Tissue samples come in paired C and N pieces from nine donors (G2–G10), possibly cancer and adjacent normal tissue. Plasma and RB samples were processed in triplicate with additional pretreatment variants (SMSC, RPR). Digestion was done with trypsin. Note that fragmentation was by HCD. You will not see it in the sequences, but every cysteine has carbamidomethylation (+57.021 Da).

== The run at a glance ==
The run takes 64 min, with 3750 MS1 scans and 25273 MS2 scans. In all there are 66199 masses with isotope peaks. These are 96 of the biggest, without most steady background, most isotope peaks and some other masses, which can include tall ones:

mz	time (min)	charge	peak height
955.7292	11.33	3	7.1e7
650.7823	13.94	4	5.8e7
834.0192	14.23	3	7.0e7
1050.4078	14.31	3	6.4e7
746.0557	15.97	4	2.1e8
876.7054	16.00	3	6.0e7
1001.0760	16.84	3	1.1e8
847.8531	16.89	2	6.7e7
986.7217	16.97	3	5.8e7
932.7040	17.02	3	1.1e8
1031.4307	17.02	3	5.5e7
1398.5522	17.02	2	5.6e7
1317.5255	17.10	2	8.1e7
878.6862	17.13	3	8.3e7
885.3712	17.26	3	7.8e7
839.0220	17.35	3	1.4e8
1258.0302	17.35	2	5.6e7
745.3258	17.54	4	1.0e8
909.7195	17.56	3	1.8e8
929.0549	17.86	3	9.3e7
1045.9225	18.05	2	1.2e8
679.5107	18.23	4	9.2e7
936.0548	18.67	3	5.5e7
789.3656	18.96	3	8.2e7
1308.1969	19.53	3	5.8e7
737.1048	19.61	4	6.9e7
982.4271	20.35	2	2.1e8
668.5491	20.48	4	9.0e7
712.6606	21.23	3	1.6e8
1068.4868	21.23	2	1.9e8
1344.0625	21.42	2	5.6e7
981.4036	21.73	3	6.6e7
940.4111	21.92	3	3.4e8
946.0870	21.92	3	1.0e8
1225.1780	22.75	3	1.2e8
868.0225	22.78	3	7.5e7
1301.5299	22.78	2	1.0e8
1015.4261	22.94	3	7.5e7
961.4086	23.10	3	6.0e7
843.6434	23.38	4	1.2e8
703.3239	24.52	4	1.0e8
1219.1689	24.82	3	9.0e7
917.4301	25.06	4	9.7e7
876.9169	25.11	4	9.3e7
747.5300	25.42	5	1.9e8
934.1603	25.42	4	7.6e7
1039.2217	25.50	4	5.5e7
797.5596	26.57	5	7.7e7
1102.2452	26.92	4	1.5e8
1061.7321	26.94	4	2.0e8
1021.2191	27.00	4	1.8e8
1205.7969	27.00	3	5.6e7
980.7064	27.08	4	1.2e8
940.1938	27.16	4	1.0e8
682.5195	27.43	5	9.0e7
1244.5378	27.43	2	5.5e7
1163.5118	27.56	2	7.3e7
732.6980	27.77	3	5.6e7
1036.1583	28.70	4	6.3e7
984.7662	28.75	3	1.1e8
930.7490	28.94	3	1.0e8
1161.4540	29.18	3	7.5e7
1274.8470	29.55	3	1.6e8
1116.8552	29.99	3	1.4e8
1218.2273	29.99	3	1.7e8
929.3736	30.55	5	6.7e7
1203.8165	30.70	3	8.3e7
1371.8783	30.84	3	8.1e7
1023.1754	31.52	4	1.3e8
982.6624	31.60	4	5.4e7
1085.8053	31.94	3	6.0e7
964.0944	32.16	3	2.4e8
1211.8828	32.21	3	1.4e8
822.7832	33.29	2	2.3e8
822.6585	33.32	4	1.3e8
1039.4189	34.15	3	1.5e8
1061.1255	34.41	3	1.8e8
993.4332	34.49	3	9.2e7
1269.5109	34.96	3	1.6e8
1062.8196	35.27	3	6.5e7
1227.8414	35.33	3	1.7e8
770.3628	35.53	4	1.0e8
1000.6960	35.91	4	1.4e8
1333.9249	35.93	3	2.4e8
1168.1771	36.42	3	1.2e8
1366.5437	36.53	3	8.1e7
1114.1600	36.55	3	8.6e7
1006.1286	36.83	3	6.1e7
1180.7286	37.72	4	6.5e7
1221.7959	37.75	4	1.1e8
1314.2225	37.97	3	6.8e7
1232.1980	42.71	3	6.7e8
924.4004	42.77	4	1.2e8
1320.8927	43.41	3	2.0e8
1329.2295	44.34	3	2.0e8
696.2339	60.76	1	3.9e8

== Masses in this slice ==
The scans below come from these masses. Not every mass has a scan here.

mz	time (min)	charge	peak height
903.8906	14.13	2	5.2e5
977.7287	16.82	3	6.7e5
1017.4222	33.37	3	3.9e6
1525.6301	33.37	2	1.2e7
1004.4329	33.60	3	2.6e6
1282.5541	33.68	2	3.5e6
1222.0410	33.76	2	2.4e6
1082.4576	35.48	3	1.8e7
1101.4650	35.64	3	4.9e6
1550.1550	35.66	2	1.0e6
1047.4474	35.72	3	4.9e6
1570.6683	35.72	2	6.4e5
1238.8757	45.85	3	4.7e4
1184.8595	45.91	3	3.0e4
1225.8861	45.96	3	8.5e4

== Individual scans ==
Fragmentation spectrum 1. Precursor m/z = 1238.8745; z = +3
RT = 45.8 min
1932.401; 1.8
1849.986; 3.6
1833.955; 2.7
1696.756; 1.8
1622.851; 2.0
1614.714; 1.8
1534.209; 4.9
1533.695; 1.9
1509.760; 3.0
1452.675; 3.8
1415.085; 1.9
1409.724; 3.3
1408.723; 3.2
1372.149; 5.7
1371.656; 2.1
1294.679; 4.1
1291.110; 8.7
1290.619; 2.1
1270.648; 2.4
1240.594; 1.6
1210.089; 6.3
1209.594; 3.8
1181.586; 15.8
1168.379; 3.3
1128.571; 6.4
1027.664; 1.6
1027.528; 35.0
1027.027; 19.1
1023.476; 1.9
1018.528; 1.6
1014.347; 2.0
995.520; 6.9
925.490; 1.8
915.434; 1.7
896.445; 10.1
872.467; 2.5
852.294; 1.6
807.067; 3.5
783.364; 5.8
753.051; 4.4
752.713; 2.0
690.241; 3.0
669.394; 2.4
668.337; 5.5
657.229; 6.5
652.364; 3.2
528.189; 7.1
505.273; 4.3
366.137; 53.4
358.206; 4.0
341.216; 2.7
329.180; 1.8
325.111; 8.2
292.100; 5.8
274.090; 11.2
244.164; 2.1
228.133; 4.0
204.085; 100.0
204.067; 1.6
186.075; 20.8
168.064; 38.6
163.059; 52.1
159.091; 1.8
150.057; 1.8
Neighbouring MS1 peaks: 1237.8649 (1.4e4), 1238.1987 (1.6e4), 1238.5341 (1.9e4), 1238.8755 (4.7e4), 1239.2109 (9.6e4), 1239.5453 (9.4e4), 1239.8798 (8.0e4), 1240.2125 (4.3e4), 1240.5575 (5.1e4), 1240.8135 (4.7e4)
Top hit: LNITNIWVLDYFGGPK, glycosylated (about 1865 Da of glycan, composition uncertain)
Probability correct: 0.90
Other contenders: none found
Peak identities:
1932.401; 1.8 unassigned
1849.986; 3.6 Y0
1833.955; 2.7 unassigned
1696.756; 1.8 unassigned
1622.851; 2.0 y14
1614.714; 1.8 unassigned
1534.209; 4.9 unassigned
1533.695; 1.9 unassigned
1509.760; 3.0 y13
1452.675; 3.8 unassigned
1415.085; 1.9 unassigned
1409.724; 3.3 y12 13C
1408.723; 3.2 y12
1372.149; 5.7 Y5++ 13C
1371.656; 2.1 Y5++
1294.679; 4.1 y11
1291.110; 8.7 unassigned
1290.619; 2.1 Y4++
1270.648; 2.4 unassigned
1240.594; 1.6 unassigned
1210.089; 6.3 Y3++ 13C
1209.594; 3.8 Y3++
1181.586; 15.8 y10
1168.379; 3.3 unassigned
1128.571; 6.4 Y2++
1027.664; 1.6 unassigned
1027.528; 35.0 Y1++ 13C
1027.027; 19.1 Y1++
1023.476; 1.9 unassigned
1018.528; 1.6 unassigned
1014.347; 2.0 unassigned
995.520; 6.9 y9
925.490; 1.8 Y0++
915.434; 1.7 unassigned
896.445; 10.1 y8
872.467; 2.5 unassigned
852.294; 1.6 unassigned
807.067; 3.5 unassigned
783.364; 5.8 y7
753.051; 4.4 Y2+++ 13C
752.713; 2.0 Y2+++
690.241; 3.0 unassigned
669.394; 2.4 b6
668.337; 5.5 y6
657.229; 6.5 unassigned
652.364; 3.2 b6-NH3
528.189; 7.1 oxonium Hex2HexNAc
505.273; 4.3 y5
366.137; 53.4 oxonium HexHexNAc
358.206; 4.0 y4
341.216; 2.7 b3
329.180; 1.8 internal NIT
325.111; 8.2 unassigned
292.100; 5.8 unassigned
274.090; 11.2 unassigned
244.164; 2.1 y2
228.133; 4.0 b2
204.085; 100.0 oxonium HexNAc
204.067; 1.6 unassigned
186.075; 20.8 oxonium HexNAc-H2O
168.064; 38.6 oxonium HexNAc-2H2O
163.059; 52.1 unassigned
159.091; 1.8 imm W
150.057; 1.8 unassigned

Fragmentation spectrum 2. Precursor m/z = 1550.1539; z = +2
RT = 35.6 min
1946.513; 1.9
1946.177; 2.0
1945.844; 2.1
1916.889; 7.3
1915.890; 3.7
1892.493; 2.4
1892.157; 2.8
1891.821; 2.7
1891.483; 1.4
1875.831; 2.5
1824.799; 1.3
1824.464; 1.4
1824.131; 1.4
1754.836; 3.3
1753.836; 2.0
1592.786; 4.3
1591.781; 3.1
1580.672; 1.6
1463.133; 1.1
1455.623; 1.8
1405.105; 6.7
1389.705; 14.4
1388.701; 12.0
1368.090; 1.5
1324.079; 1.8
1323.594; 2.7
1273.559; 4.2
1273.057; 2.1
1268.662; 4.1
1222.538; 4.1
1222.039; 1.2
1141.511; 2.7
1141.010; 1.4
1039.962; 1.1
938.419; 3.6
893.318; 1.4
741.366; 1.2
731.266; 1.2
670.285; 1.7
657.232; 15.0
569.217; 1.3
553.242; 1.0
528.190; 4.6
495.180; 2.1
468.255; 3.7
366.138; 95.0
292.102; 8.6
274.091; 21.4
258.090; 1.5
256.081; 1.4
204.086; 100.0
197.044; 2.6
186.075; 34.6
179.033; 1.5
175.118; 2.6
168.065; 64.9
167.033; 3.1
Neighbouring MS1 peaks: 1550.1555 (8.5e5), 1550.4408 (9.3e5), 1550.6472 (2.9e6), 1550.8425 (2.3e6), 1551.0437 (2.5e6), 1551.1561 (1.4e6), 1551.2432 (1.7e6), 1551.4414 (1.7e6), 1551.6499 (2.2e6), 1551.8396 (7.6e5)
Top hit: unassigned

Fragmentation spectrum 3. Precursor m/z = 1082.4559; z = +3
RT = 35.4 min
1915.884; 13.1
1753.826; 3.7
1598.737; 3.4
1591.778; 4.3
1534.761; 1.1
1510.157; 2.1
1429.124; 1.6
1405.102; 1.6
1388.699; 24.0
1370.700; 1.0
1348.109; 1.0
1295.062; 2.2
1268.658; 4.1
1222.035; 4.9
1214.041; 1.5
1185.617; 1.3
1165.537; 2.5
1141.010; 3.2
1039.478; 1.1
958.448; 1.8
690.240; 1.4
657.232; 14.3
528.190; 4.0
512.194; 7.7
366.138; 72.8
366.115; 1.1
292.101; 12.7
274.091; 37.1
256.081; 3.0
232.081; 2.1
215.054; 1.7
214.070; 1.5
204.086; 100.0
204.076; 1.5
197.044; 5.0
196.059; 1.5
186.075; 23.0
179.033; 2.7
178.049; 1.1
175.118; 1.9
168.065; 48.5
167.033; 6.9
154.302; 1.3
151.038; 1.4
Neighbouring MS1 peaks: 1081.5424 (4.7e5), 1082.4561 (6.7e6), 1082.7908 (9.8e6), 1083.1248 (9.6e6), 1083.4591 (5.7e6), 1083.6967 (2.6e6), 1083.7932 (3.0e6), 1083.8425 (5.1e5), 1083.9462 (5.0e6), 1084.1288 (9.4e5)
Top hit: no reliable match

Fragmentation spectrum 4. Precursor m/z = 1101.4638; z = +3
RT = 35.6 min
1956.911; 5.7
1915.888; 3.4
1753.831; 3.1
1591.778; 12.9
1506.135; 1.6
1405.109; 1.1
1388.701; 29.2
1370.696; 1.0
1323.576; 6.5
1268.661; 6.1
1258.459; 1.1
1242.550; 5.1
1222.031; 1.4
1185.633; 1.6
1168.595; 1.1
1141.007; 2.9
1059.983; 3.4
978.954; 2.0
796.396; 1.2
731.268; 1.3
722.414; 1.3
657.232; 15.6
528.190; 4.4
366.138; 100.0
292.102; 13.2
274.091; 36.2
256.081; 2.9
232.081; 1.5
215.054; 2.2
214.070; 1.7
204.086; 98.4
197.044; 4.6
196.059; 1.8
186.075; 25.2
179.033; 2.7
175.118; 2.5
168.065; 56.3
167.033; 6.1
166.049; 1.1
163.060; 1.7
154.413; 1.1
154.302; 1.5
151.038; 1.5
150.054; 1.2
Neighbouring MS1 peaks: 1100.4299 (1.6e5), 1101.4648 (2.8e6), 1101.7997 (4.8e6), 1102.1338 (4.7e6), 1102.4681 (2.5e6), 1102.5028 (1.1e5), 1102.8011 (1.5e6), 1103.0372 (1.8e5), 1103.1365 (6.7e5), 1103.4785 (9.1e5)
Top hit: SYN(HexNAc5Hex5NeuAc1)VTSVLFR
Probability correct: 0.90
Other contenders: none found
Peak identities:
1956.911; 5.7 unassigned
1915.888; 3.4 Y4
1753.831; 3.1 Y3
1591.778; 12.9 Y2
1506.135; 1.6 unassigned
1405.109; 1.1 unassigned
1388.701; 29.2 Y1
1370.696; 1.0 unassigned
1323.576; 6.5 unassigned
1268.661; 6.1 unassigned
1258.459; 1.1 unassigned
1242.550; 5.1 unassigned
1222.031; 1.4 unassigned
1185.633; 1.6 Y0
1168.595; 1.1 unassigned
1141.007; 2.9 unassigned
1059.983; 3.4 unassigned
978.954; 2.0 unassigned
796.396; 1.2 Y2++
731.268; 1.3 unassigned
722.414; 1.3 y6
657.232; 15.6 oxonium HexHexNAcNeuAc
528.190; 4.4 oxonium Hex2HexNAc
366.138; 100.0 oxonium HexHexNAc
292.102; 13.2 oxonium NeuAc
274.091; 36.2 oxonium NeuAc-H2O
256.081; 2.9 unassigned
232.081; 1.5 unassigned
215.054; 2.2 unassigned
214.070; 1.7 unassigned
204.086; 98.4 oxonium HexNAc
197.044; 4.6 unassigned
196.059; 1.8 unassigned
186.075; 25.2 oxonium HexNAc-H2O
179.033; 2.7 unassigned
175.118; 2.5 y1
168.065; 56.3 oxonium HexNAc-2H2O
167.033; 6.1 unassigned
166.049; 1.1 unassigned
163.060; 1.7 unassigned
154.413; 1.1 unassigned
154.302; 1.5 unassigned
151.038; 1.5 unassigned
150.054; 1.2 unassigned

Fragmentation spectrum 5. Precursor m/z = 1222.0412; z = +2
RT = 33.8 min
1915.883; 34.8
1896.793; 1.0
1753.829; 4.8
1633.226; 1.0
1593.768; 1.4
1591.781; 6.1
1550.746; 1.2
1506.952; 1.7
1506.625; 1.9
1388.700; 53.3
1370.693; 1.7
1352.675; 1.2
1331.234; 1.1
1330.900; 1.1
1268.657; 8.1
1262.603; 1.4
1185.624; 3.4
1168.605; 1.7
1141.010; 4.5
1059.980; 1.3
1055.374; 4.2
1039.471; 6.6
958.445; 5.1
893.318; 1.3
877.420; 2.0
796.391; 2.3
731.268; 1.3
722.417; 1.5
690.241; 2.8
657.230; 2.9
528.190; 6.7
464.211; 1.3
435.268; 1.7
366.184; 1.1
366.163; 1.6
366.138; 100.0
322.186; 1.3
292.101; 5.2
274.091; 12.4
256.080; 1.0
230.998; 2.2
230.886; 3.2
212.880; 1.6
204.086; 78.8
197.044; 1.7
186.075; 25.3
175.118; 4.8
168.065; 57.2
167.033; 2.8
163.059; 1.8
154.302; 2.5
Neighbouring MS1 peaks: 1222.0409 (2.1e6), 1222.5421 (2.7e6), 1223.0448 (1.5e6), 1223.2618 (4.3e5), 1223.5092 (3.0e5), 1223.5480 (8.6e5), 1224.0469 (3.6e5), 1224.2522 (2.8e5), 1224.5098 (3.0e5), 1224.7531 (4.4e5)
Top hit: SYNVTSVLFR carrying about 1257 Da of N-glycan of unsettled composition
Probability correct: 0.90
Other contenders: none found
Peak identities:
1915.883; 34.8 Y4
1896.793; 1.0 unassigned
1753.829; 4.8 Y3
1633.226; 1.0 unassigned
1593.768; 1.4 unassigned
1591.781; 6.1 Y2
1550.746; 1.2 unassigned
1506.952; 1.7 unassigned
1506.625; 1.9 unassigned
1388.700; 53.3 Y1
1370.693; 1.7 unassigned
1352.675; 1.2 unassigned
1331.234; 1.1 unassigned
1330.900; 1.1 unassigned
1268.657; 8.1 unassigned
1262.603; 1.4 unassigned
1185.624; 3.4 Y0
1168.605; 1.7 unassigned
1141.010; 4.5 unassigned
1059.980; 1.3 unassigned
1055.374; 4.2 unassigned
1039.471; 6.6 Y5++
958.445; 5.1 Y4++
893.318; 1.3 unassigned
877.420; 2.0 Y3++
796.391; 2.3 Y2++
731.268; 1.3 unassigned
722.417; 1.5 y6
690.241; 2.8 unassigned
657.230; 2.9 unassigned
528.190; 6.7 oxonium Hex2HexNAc
464.211; 1.3 b4
435.268; 1.7 y3
366.184; 1.1 unassigned
366.163; 1.6 unassigned
366.138; 100.0 oxonium HexHexNAc
322.186; 1.3 y2
292.101; 5.2 unassigned
274.091; 12.4 unassigned
256.080; 1.0 unassigned
230.998; 2.2 unassigned
230.886; 3.2 unassigned
212.880; 1.6 unassigned
204.086; 78.8 oxonium HexNAc
197.044; 1.7 unassigned
186.075; 25.3 oxonium HexNAc-H2O
175.118; 4.8 y1
168.065; 57.2 oxonium HexNAc-2H2O
167.033; 2.8 unassigned
163.059; 1.8 unassigned
154.302; 2.5 unassigned

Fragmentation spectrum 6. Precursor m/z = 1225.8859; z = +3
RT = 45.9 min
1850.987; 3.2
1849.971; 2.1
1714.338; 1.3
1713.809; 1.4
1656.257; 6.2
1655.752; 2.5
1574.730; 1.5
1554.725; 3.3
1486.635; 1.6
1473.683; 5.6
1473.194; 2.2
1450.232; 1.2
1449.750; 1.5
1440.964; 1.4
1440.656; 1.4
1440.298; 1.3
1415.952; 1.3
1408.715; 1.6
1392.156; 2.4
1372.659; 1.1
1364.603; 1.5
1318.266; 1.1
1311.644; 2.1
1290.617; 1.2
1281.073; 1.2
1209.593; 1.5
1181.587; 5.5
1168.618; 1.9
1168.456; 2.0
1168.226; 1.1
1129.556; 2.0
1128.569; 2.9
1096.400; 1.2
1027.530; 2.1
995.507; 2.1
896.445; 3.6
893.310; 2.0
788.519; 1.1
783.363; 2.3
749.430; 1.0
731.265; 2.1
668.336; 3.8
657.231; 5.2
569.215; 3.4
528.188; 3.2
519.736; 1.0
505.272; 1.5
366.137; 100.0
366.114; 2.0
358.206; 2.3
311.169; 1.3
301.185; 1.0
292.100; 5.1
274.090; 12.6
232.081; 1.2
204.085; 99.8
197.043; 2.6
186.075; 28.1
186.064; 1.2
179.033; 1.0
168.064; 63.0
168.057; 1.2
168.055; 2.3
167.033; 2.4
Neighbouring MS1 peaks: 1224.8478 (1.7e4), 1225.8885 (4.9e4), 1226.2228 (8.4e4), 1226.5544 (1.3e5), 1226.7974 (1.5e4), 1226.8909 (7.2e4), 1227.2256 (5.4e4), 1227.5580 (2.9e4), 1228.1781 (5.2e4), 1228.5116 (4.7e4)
Top hit: LNITNIWVLDYFGGPK carrying about 1826 Da of N-glycan of unsettled composition
Probability correct: 0.90
Other contenders: none found
Peak identities:
1850.987; 3.2 Y0 13C
1849.971; 2.1 Y0
1714.338; 1.3 unassigned
1713.809; 1.4 unassigned
1656.257; 6.2 unassigned
1655.752; 2.5 unassigned
1574.730; 1.5 unassigned
1554.725; 3.3 unassigned
1486.635; 1.6 unassigned
1473.683; 5.6 unassigned
1473.194; 2.2 unassigned
1450.232; 1.2 unassigned
1449.750; 1.5 unassigned
1440.964; 1.4 unassigned
1440.656; 1.4 unassigned
1440.298; 1.3 unassigned
1415.952; 1.3 unassigned
1408.715; 1.6 y12
1392.156; 2.4 unassigned
1372.659; 1.1 unassigned
1364.603; 1.5 unassigned
1318.266; 1.1 unassigned
1311.644; 2.1 unassigned
1290.617; 1.2 Y4++
1281.073; 1.2 unassigned
1209.593; 1.5 Y3++
1181.587; 5.5 y10
1168.618; 1.9 unassigned
1168.456; 2.0 unassigned
1168.226; 1.1 unassigned
1129.556; 2.0 unassigned
1128.569; 2.9 Y2++
1096.400; 1.2 unassigned
1027.530; 2.1 unassigned
995.507; 2.1 y9
896.445; 3.6 y8
893.310; 2.0 unassigned
788.519; 1.1 unassigned
783.363; 2.3 y7
749.430; 1.0 unassigned
731.265; 2.1 unassigned
668.336; 3.8 y6
657.231; 5.2 unassigned
569.215; 3.4 unassigned
528.188; 3.2 oxonium Hex2HexNAc
519.736; 1.0 unassigned
505.272; 1.5 y5
366.137; 100.0 oxonium HexHexNAc
366.114; 2.0 unassigned
358.206; 2.3 y4
311.169; 1.3 unassigned
301.185; 1.0 y3
292.100; 5.1 unassigned
274.090; 12.6 unassigned
232.081; 1.2 unassigned
204.085; 99.8 oxonium HexNAc
197.043; 2.6 unassigned
186.075; 28.1 oxonium HexNAc-H2O
186.064; 1.2 unassigned
179.033; 1.0 unassigned
168.064; 63.0 oxonium HexNAc-2H2O
168.057; 1.2 unassigned
168.055; 2.3 unassigned
167.033; 2.4 unassigned

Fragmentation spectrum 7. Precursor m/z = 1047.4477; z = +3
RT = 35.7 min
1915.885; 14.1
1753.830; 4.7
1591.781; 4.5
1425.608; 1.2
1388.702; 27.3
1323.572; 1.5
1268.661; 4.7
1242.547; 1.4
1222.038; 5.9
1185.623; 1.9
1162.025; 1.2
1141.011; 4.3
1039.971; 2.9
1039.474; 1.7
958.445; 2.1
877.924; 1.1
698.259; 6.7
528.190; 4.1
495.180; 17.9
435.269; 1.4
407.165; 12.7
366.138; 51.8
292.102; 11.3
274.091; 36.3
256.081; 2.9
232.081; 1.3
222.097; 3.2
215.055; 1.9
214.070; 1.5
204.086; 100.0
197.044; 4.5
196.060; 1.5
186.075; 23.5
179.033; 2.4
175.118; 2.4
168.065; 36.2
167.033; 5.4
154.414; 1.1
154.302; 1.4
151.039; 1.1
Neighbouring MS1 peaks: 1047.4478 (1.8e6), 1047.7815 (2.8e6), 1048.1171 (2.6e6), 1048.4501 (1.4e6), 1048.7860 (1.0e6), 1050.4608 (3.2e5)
Top hit: SYN(HexNAc5Hex4NeuAc1)VTSVLFR
Probability correct: 0.90
Other contenders: none found
Peak identities:
1915.885; 14.1 Y4
1753.830; 4.7 Y3
1591.781; 4.5 Y2
1425.608; 1.2 unassigned
1388.702; 27.3 Y1
1323.572; 1.5 unassigned
1268.661; 4.7 unassigned
1242.547; 1.4 unassigned
1222.038; 5.9 unassigned
1185.623; 1.9 Y0
1162.025; 1.2 unassigned
1141.011; 4.3 unassigned
1039.971; 2.9 Y5++ 13C
1039.474; 1.7 Y5++
958.445; 2.1 Y4++
877.924; 1.1 unassigned
698.259; 6.7 unassigned
528.190; 4.1 oxonium Hex2HexNAc
495.180; 17.9 unassigned
435.269; 1.4 y3
407.165; 12.7 unassigned
366.138; 51.8 oxonium HexHexNAc
292.102; 11.3 oxonium NeuAc
274.091; 36.3 oxonium NeuAc-H2O
256.081; 2.9 unassigned
232.081; 1.3 unassigned
222.097; 3.2 unassigned
215.055; 1.9 unassigned
214.070; 1.5 unassigned
204.086; 100.0 oxonium HexNAc
197.044; 4.5 unassigned
196.060; 1.5 unassigned
186.075; 23.5 oxonium HexNAc-H2O
179.033; 2.4 unassigned
175.118; 2.4 y1
168.065; 36.2 oxonium HexNAc-2H2O
167.033; 5.4 unassigned
154.414; 1.1 unassigned
154.302; 1.4 unassigned
151.039; 1.1 unassigned

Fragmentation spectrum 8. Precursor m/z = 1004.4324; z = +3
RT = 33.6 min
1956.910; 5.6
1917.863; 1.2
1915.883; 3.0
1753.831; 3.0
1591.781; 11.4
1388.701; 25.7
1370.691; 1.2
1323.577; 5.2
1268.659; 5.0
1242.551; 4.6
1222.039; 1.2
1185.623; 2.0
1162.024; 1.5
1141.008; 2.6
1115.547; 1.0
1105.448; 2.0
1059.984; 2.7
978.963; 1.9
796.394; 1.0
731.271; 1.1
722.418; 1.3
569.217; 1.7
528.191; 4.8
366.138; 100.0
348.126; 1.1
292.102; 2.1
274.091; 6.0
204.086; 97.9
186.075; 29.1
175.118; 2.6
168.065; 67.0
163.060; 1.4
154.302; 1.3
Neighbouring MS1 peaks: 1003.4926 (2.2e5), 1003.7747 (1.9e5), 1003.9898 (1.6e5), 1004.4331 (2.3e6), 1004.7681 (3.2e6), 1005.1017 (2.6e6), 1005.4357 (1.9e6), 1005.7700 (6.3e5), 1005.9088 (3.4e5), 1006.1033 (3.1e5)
Top hit: SYNVTSVLFR carrying about 1826 Da of N-glycan of unsettled composition
Probability correct: 0.90
Other contenders: none found
Peak identities:
1956.910; 5.6 unassigned
1917.863; 1.2 unassigned
1915.883; 3.0 Y4
1753.831; 3.0 Y3
1591.781; 11.4 Y2
1388.701; 25.7 Y1
1370.691; 1.2 unassigned
1323.577; 5.2 unassigned
1268.659; 5.0 unassigned
1242.551; 4.6 unassigned
1222.039; 1.2 unassigned
1185.623; 2.0 Y0
1162.024; 1.5 unassigned
1141.008; 2.6 unassigned
1115.547; 1.0 unassigned
1105.448; 2.0 unassigned
1059.984; 2.7 unassigned
978.963; 1.9 unassigned
796.394; 1.0 Y2++
731.271; 1.1 unassigned
722.418; 1.3 y6
569.217; 1.7 unassigned
528.191; 4.8 oxonium Hex2HexNAc
366.138; 100.0 oxonium HexHexNAc
348.126; 1.1 unassigned
292.102; 2.1 unassigned
274.091; 6.0 unassigned
204.086; 97.9 oxonium HexNAc
186.075; 29.1 oxonium HexNAc-H2O
175.118; 2.6 y1
168.065; 67.0 oxonium HexNAc-2H2O
163.060; 1.4 unassigned
154.302; 1.3 unassigned

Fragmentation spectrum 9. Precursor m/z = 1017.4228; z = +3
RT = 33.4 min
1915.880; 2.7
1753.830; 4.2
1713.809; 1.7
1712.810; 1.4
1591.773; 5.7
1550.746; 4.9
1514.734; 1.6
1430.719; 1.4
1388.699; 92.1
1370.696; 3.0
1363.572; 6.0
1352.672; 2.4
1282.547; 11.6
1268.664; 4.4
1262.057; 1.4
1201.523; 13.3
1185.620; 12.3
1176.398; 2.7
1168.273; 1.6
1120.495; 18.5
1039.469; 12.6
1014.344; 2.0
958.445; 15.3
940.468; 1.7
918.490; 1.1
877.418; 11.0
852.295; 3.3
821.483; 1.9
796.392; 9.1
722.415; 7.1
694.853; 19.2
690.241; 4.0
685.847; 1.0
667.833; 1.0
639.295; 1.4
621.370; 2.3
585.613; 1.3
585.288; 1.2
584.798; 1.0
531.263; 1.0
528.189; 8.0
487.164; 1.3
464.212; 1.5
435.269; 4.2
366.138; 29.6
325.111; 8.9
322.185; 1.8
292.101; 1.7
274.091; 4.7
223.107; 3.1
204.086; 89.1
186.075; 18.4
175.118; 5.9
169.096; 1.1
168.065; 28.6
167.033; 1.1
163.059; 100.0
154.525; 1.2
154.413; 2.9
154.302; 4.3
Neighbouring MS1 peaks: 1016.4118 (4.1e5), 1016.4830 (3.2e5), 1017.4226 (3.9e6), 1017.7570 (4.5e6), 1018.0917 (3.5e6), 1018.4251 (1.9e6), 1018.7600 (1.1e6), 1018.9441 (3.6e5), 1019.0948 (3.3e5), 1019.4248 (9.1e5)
Top hit: SYNVTSVLFR carrying about 1865 Da of N-glycan of unsettled composition
Probability correct: 0.90
Other contenders: none found
Peak identities:
1915.880; 2.7 Y4
1753.830; 4.2 Y3
1713.809; 1.7 unassigned
1712.810; 1.4 unassigned
1591.773; 5.7 Y2
1550.746; 4.9 unassigned
1514.734; 1.6 unassigned
1430.719; 1.4 unassigned
1388.699; 92.1 Y1
1370.696; 3.0 unassigned
1363.572; 6.0 unassigned
1352.672; 2.4 unassigned
1282.547; 11.6 unassigned
1268.664; 4.4 unassigned
1262.057; 1.4 unassigned
1201.523; 13.3 unassigned
1185.620; 12.3 Y0
1176.398; 2.7 unassigned
1168.273; 1.6 unassigned
1120.495; 18.5 unassigned
1039.469; 12.6 Y5++
1014.344; 2.0 unassigned
958.445; 15.3 Y4++
940.468; 1.7 unassigned
918.490; 1.1 unassigned
877.418; 11.0 Y3++
852.295; 3.3 unassigned
821.483; 1.9 y7
796.392; 9.1 Y2++
722.415; 7.1 y6
694.853; 19.2 Y1++
690.241; 4.0 unassigned
685.847; 1.0 unassigned
667.833; 1.0 unassigned
639.295; 1.4 Y4+++
621.370; 2.3 y5
585.613; 1.3 unassigned
585.288; 1.2 unassigned
584.798; 1.0 unassigned
531.263; 1.0 Y2+++
528.189; 8.0 oxonium Hex2HexNAc
487.164; 1.3 unassigned
464.212; 1.5 b4
435.269; 4.2 y3
366.138; 29.6 oxonium HexHexNAc
325.111; 8.9 unassigned
322.185; 1.8 y2
292.101; 1.7 unassigned
274.091; 4.7 unassigned
223.107; 3.1 a2
204.086; 89.1 oxonium HexNAc
186.075; 18.4 oxonium HexNAc-H2O
175.118; 5.9 y1
169.096; 1.1 unassigned
168.065; 28.6 oxonium HexNAc-2H2O
167.033; 1.1 unassigned
163.059; 100.0 unassigned
154.525; 1.2 unassigned
154.413; 2.9 unassigned
154.302; 4.3 unassigned

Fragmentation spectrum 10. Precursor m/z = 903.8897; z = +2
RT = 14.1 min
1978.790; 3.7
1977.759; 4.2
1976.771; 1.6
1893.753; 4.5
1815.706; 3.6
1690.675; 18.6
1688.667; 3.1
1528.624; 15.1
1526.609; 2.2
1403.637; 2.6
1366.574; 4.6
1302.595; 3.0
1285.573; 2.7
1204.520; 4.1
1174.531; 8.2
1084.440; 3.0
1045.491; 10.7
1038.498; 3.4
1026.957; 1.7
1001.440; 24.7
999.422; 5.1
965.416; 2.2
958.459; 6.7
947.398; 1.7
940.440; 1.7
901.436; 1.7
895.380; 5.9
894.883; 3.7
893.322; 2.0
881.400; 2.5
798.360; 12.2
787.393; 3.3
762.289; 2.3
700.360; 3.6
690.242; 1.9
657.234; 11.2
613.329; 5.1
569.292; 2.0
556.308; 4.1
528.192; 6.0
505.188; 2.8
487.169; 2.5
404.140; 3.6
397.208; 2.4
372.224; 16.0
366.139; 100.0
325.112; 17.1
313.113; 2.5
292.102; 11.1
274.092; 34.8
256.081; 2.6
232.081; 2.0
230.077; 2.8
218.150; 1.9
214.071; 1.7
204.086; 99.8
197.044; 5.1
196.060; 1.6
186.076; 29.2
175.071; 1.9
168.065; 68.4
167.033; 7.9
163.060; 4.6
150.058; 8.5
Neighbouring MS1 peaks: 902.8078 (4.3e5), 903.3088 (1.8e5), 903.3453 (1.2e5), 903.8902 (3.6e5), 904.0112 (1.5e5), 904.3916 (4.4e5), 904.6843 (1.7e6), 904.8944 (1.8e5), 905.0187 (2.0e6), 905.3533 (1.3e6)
Top hit: SSNDTQESGNSSGPSPGAK
Probability correct: 0.90
Other contenders: none found
Peak identities:
1978.790; 3.7 unassigned
1977.759; 4.2 unassigned
1976.771; 1.6 unassigned
1893.753; 4.5 unassigned
1815.706; 3.6 unassigned
1690.675; 18.6 unassigned
1688.667; 3.1 unassigned
1528.624; 15.1 unassigned
1526.609; 2.2 unassigned
1403.637; 2.6 y15
1366.574; 4.6 unassigned
1302.595; 3.0 y14
1285.573; 2.7 y14-NH3
1204.520; 4.1 unassigned
1174.531; 8.2 y13
1084.440; 3.0 unassigned
1045.491; 10.7 y12
1038.498; 3.4 unassigned
1026.957; 1.7 unassigned
1001.440; 24.7 unassigned
999.422; 5.1 unassigned
965.416; 2.2 unassigned
958.459; 6.7 y11
947.398; 1.7 unassigned
940.440; 1.7 y11-H2O
901.436; 1.7 y10
895.380; 5.9 precursor-NH3++
894.883; 3.7 precursor-H2O++
893.322; 2.0 unassigned
881.400; 2.5 unassigned
798.360; 12.2 unassigned
787.393; 3.3 y9
762.289; 2.3 b7
700.360; 3.6 y8
690.242; 1.9 unassigned
657.234; 11.2 unassigned
613.329; 5.1 y7
569.292; 2.0 unassigned
556.308; 4.1 y6
528.192; 6.0 unassigned
505.188; 2.8 b5
487.169; 2.5 unassigned
404.140; 3.6 b4
397.208; 2.4 unassigned
372.224; 16.0 y4
366.139; 100.0 unassigned
325.112; 17.1 unassigned
313.113; 2.5 unassigned
292.102; 11.1 unassigned
274.092; 34.8 unassigned
256.081; 2.6 unassigned
232.081; 2.0 unassigned
230.077; 2.8 unassigned
218.150; 1.9 y2
214.071; 1.7 unassigned
204.086; 99.8 unassigned
197.044; 5.1 unassigned
196.060; 1.6 unassigned
186.076; 29.2 unassigned
175.071; 1.9 b2
168.065; 68.4 unassigned
167.033; 7.9 unassigned
163.060; 4.6 unassigned
150.058; 8.5 unassigned

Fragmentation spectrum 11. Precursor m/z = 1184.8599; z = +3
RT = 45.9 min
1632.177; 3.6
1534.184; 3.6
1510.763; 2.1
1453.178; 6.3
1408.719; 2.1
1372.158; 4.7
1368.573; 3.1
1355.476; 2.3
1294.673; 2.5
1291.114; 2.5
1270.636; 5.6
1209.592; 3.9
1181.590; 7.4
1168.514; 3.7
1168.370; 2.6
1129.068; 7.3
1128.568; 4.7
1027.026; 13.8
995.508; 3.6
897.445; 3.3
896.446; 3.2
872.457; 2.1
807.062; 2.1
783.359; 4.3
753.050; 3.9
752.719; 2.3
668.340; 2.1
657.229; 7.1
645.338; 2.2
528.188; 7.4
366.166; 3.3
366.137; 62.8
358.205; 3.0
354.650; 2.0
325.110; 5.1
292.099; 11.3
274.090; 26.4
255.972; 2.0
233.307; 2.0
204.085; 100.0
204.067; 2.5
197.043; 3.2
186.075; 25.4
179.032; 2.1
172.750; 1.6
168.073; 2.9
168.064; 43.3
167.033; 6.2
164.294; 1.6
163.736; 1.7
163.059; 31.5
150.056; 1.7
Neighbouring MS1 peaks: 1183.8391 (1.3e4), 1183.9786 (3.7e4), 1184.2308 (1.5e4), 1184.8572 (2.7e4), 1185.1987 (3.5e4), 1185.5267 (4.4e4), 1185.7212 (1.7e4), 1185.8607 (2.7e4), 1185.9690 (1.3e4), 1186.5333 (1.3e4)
Top hit: LNITNIWVLDYFGGPK plus an N-glycan near 1703 Da; its composition is open
Probability correct: 0.90
Other contenders: none found
Peak identities:
1632.177; 3.6 unassigned
1534.184; 3.6 unassigned
1510.763; 2.1 unassigned
1453.178; 6.3 unassigned
1408.719; 2.1 y12
1372.158; 4.7 unassigned
1368.573; 3.1 unassigned
1355.476; 2.3 unassigned
1294.673; 2.5 y11
1291.114; 2.5 unassigned
1270.636; 5.6 unassigned
1209.592; 3.9 Y3++
1181.590; 7.4 y10
1168.514; 3.7 unassigned
1168.370; 2.6 unassigned
1129.068; 7.3 Y2++ 13C
1128.568; 4.7 Y2++
1027.026; 13.8 Y1++
995.508; 3.6 y9
897.445; 3.3 y8 13C
896.446; 3.2 y8
872.457; 2.1 unassigned
807.062; 2.1 unassigned
783.359; 4.3 y7
753.050; 3.9 Y2+++ 13C
752.719; 2.3 Y2+++
668.340; 2.1 y6
657.229; 7.1 unassigned
645.338; 2.2 unassigned
528.188; 7.4 oxonium Hex2HexNAc
366.166; 3.3 unassigned
366.137; 62.8 oxonium HexHexNAc
358.205; 3.0 y4
354.650; 2.0 unassigned
325.110; 5.1 unassigned
292.099; 11.3 unassigned
274.090; 26.4 unassigned
255.972; 2.0 unassigned
233.307; 2.0 unassigned
204.085; 100.0 oxonium HexNAc
204.067; 2.5 unassigned
197.043; 3.2 unassigned
186.075; 25.4 oxonium HexNAc-H2O
179.032; 2.1 unassigned
172.750; 1.6 unassigned
168.073; 2.9 unassigned
168.064; 43.3 oxonium HexNAc-2H2O
167.033; 6.2 unassigned
164.294; 1.6 unassigned
163.736; 1.7 unassigned
163.059; 31.5 unassigned
150.056; 1.7 unassigned

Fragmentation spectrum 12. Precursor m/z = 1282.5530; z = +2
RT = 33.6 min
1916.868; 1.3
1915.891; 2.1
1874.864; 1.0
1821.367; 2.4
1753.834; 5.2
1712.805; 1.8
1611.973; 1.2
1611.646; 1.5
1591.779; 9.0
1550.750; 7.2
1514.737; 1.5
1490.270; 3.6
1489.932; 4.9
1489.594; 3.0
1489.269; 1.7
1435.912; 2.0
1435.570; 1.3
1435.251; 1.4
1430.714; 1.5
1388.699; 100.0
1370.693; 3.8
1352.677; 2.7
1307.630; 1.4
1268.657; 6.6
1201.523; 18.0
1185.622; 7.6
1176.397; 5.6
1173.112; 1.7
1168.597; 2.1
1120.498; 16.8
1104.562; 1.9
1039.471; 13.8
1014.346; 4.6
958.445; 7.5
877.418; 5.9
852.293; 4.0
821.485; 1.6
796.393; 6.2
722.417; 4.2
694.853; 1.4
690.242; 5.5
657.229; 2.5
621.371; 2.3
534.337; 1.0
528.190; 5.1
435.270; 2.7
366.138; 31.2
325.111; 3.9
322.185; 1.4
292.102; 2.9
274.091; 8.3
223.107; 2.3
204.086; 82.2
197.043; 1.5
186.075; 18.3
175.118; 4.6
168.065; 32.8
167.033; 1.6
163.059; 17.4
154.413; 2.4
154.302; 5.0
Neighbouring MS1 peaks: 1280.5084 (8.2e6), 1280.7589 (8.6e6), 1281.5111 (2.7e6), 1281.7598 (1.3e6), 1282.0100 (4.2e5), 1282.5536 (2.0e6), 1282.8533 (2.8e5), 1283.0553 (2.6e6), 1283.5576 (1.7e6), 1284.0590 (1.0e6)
Top hit: SYNVTSVLFR, glycosylated (about 1378 Da of glycan, composition uncertain)
Probability correct: 0.90
Other contenders: none found
Peak identities:
1916.868; 1.3 unassigned
1915.891; 2.1 Y4
1874.864; 1.0 unassigned
1821.367; 2.4 unassigned
1753.834; 5.2 Y3
1712.805; 1.8 unassigned
1611.973; 1.2 unassigned
1611.646; 1.5 unassigned
1591.779; 9.0 Y2
1550.750; 7.2 unassigned
1514.737; 1.5 unassigned
1490.270; 3.6 unassigned
1489.932; 4.9 unassigned
1489.594; 3.0 unassigned
1489.269; 1.7 unassigned
1435.912; 2.0 unassigned
1435.570; 1.3 unassigned
1435.251; 1.4 unassigned
1430.714; 1.5 unassigned
1388.699; 100.0 Y1
1370.693; 3.8 unassigned
1352.677; 2.7 unassigned
1307.630; 1.4 unassigned
1268.657; 6.6 unassigned
1201.523; 18.0 unassigned
1185.622; 7.6 Y0
1176.397; 5.6 unassigned
1173.112; 1.7 unassigned
1168.597; 2.1 unassigned
1120.498; 16.8 unassigned
1104.562; 1.9 unassigned
1039.471; 13.8 Y5++
1014.346; 4.6 unassigned
958.445; 7.5 Y4++
877.418; 5.9 Y3++
852.293; 4.0 unassigned
821.485; 1.6 y7
796.393; 6.2 Y2++
722.417; 4.2 y6
694.853; 1.4 Y1++
690.242; 5.5 unassigned
657.229; 2.5 unassigned
621.371; 2.3 y5
534.337; 1.0 y4
528.190; 5.1 oxonium Hex2HexNAc
435.270; 2.7 y3
366.138; 31.2 oxonium HexHexNAc
325.111; 3.9 unassigned
322.185; 1.4 y2
292.102; 2.9 unassigned
274.091; 8.3 unassigned
223.107; 2.3 a2
204.086; 82.2 oxonium HexNAc
197.043; 1.5 unassigned
186.075; 18.3 oxonium HexNAc-H2O
175.118; 4.6 y1
168.065; 32.8 oxonium HexNAc-2H2O
167.033; 1.6 unassigned
163.059; 17.4 unassigned
154.413; 2.4 unassigned
154.302; 5.0 unassigned

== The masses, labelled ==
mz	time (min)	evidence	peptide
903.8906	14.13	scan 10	SSNDTQESGNSSGPSPGAK
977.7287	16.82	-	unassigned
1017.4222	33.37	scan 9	SYNVTSVLFR plus an N-glycan near 1865 Da; its composition is open
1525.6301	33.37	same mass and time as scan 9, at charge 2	SYNVTSVLFR with an N-glycan of about 1865 Da, composition not settled
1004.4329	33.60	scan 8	SYNVTSVLFR, glycosylated (about 1826 Da of glycan, composition uncertain)
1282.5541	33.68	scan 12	SYNVTSVLFR with an N-glycan of about 1378 Da, composition not settled
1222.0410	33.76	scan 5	SYNVTSVLFR plus an N-glycan near 1257 Da; its composition is open
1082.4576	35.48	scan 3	unassigned
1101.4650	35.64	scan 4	SYN(HexNAc5Hex5NeuAc1)VTSVLFR
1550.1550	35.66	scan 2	unassigned
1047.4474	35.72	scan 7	SYN(HexNAc5Hex4NeuAc1)VTSVLFR
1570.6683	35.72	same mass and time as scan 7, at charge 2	SYN(HexNAc5Hex4NeuAc1)VTSVLFR
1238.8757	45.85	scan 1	LNITNIWVLDYFGGPK, glycosylated (about 1865 Da of glycan, composition uncertain)
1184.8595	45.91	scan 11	LNITNIWVLDYFGGPK, glycosylated (about 1703 Da of glycan, composition uncertain)
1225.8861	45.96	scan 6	LNITNIWVLDYFGGPK, glycosylated (about 1826 Da of glycan, composition uncertain)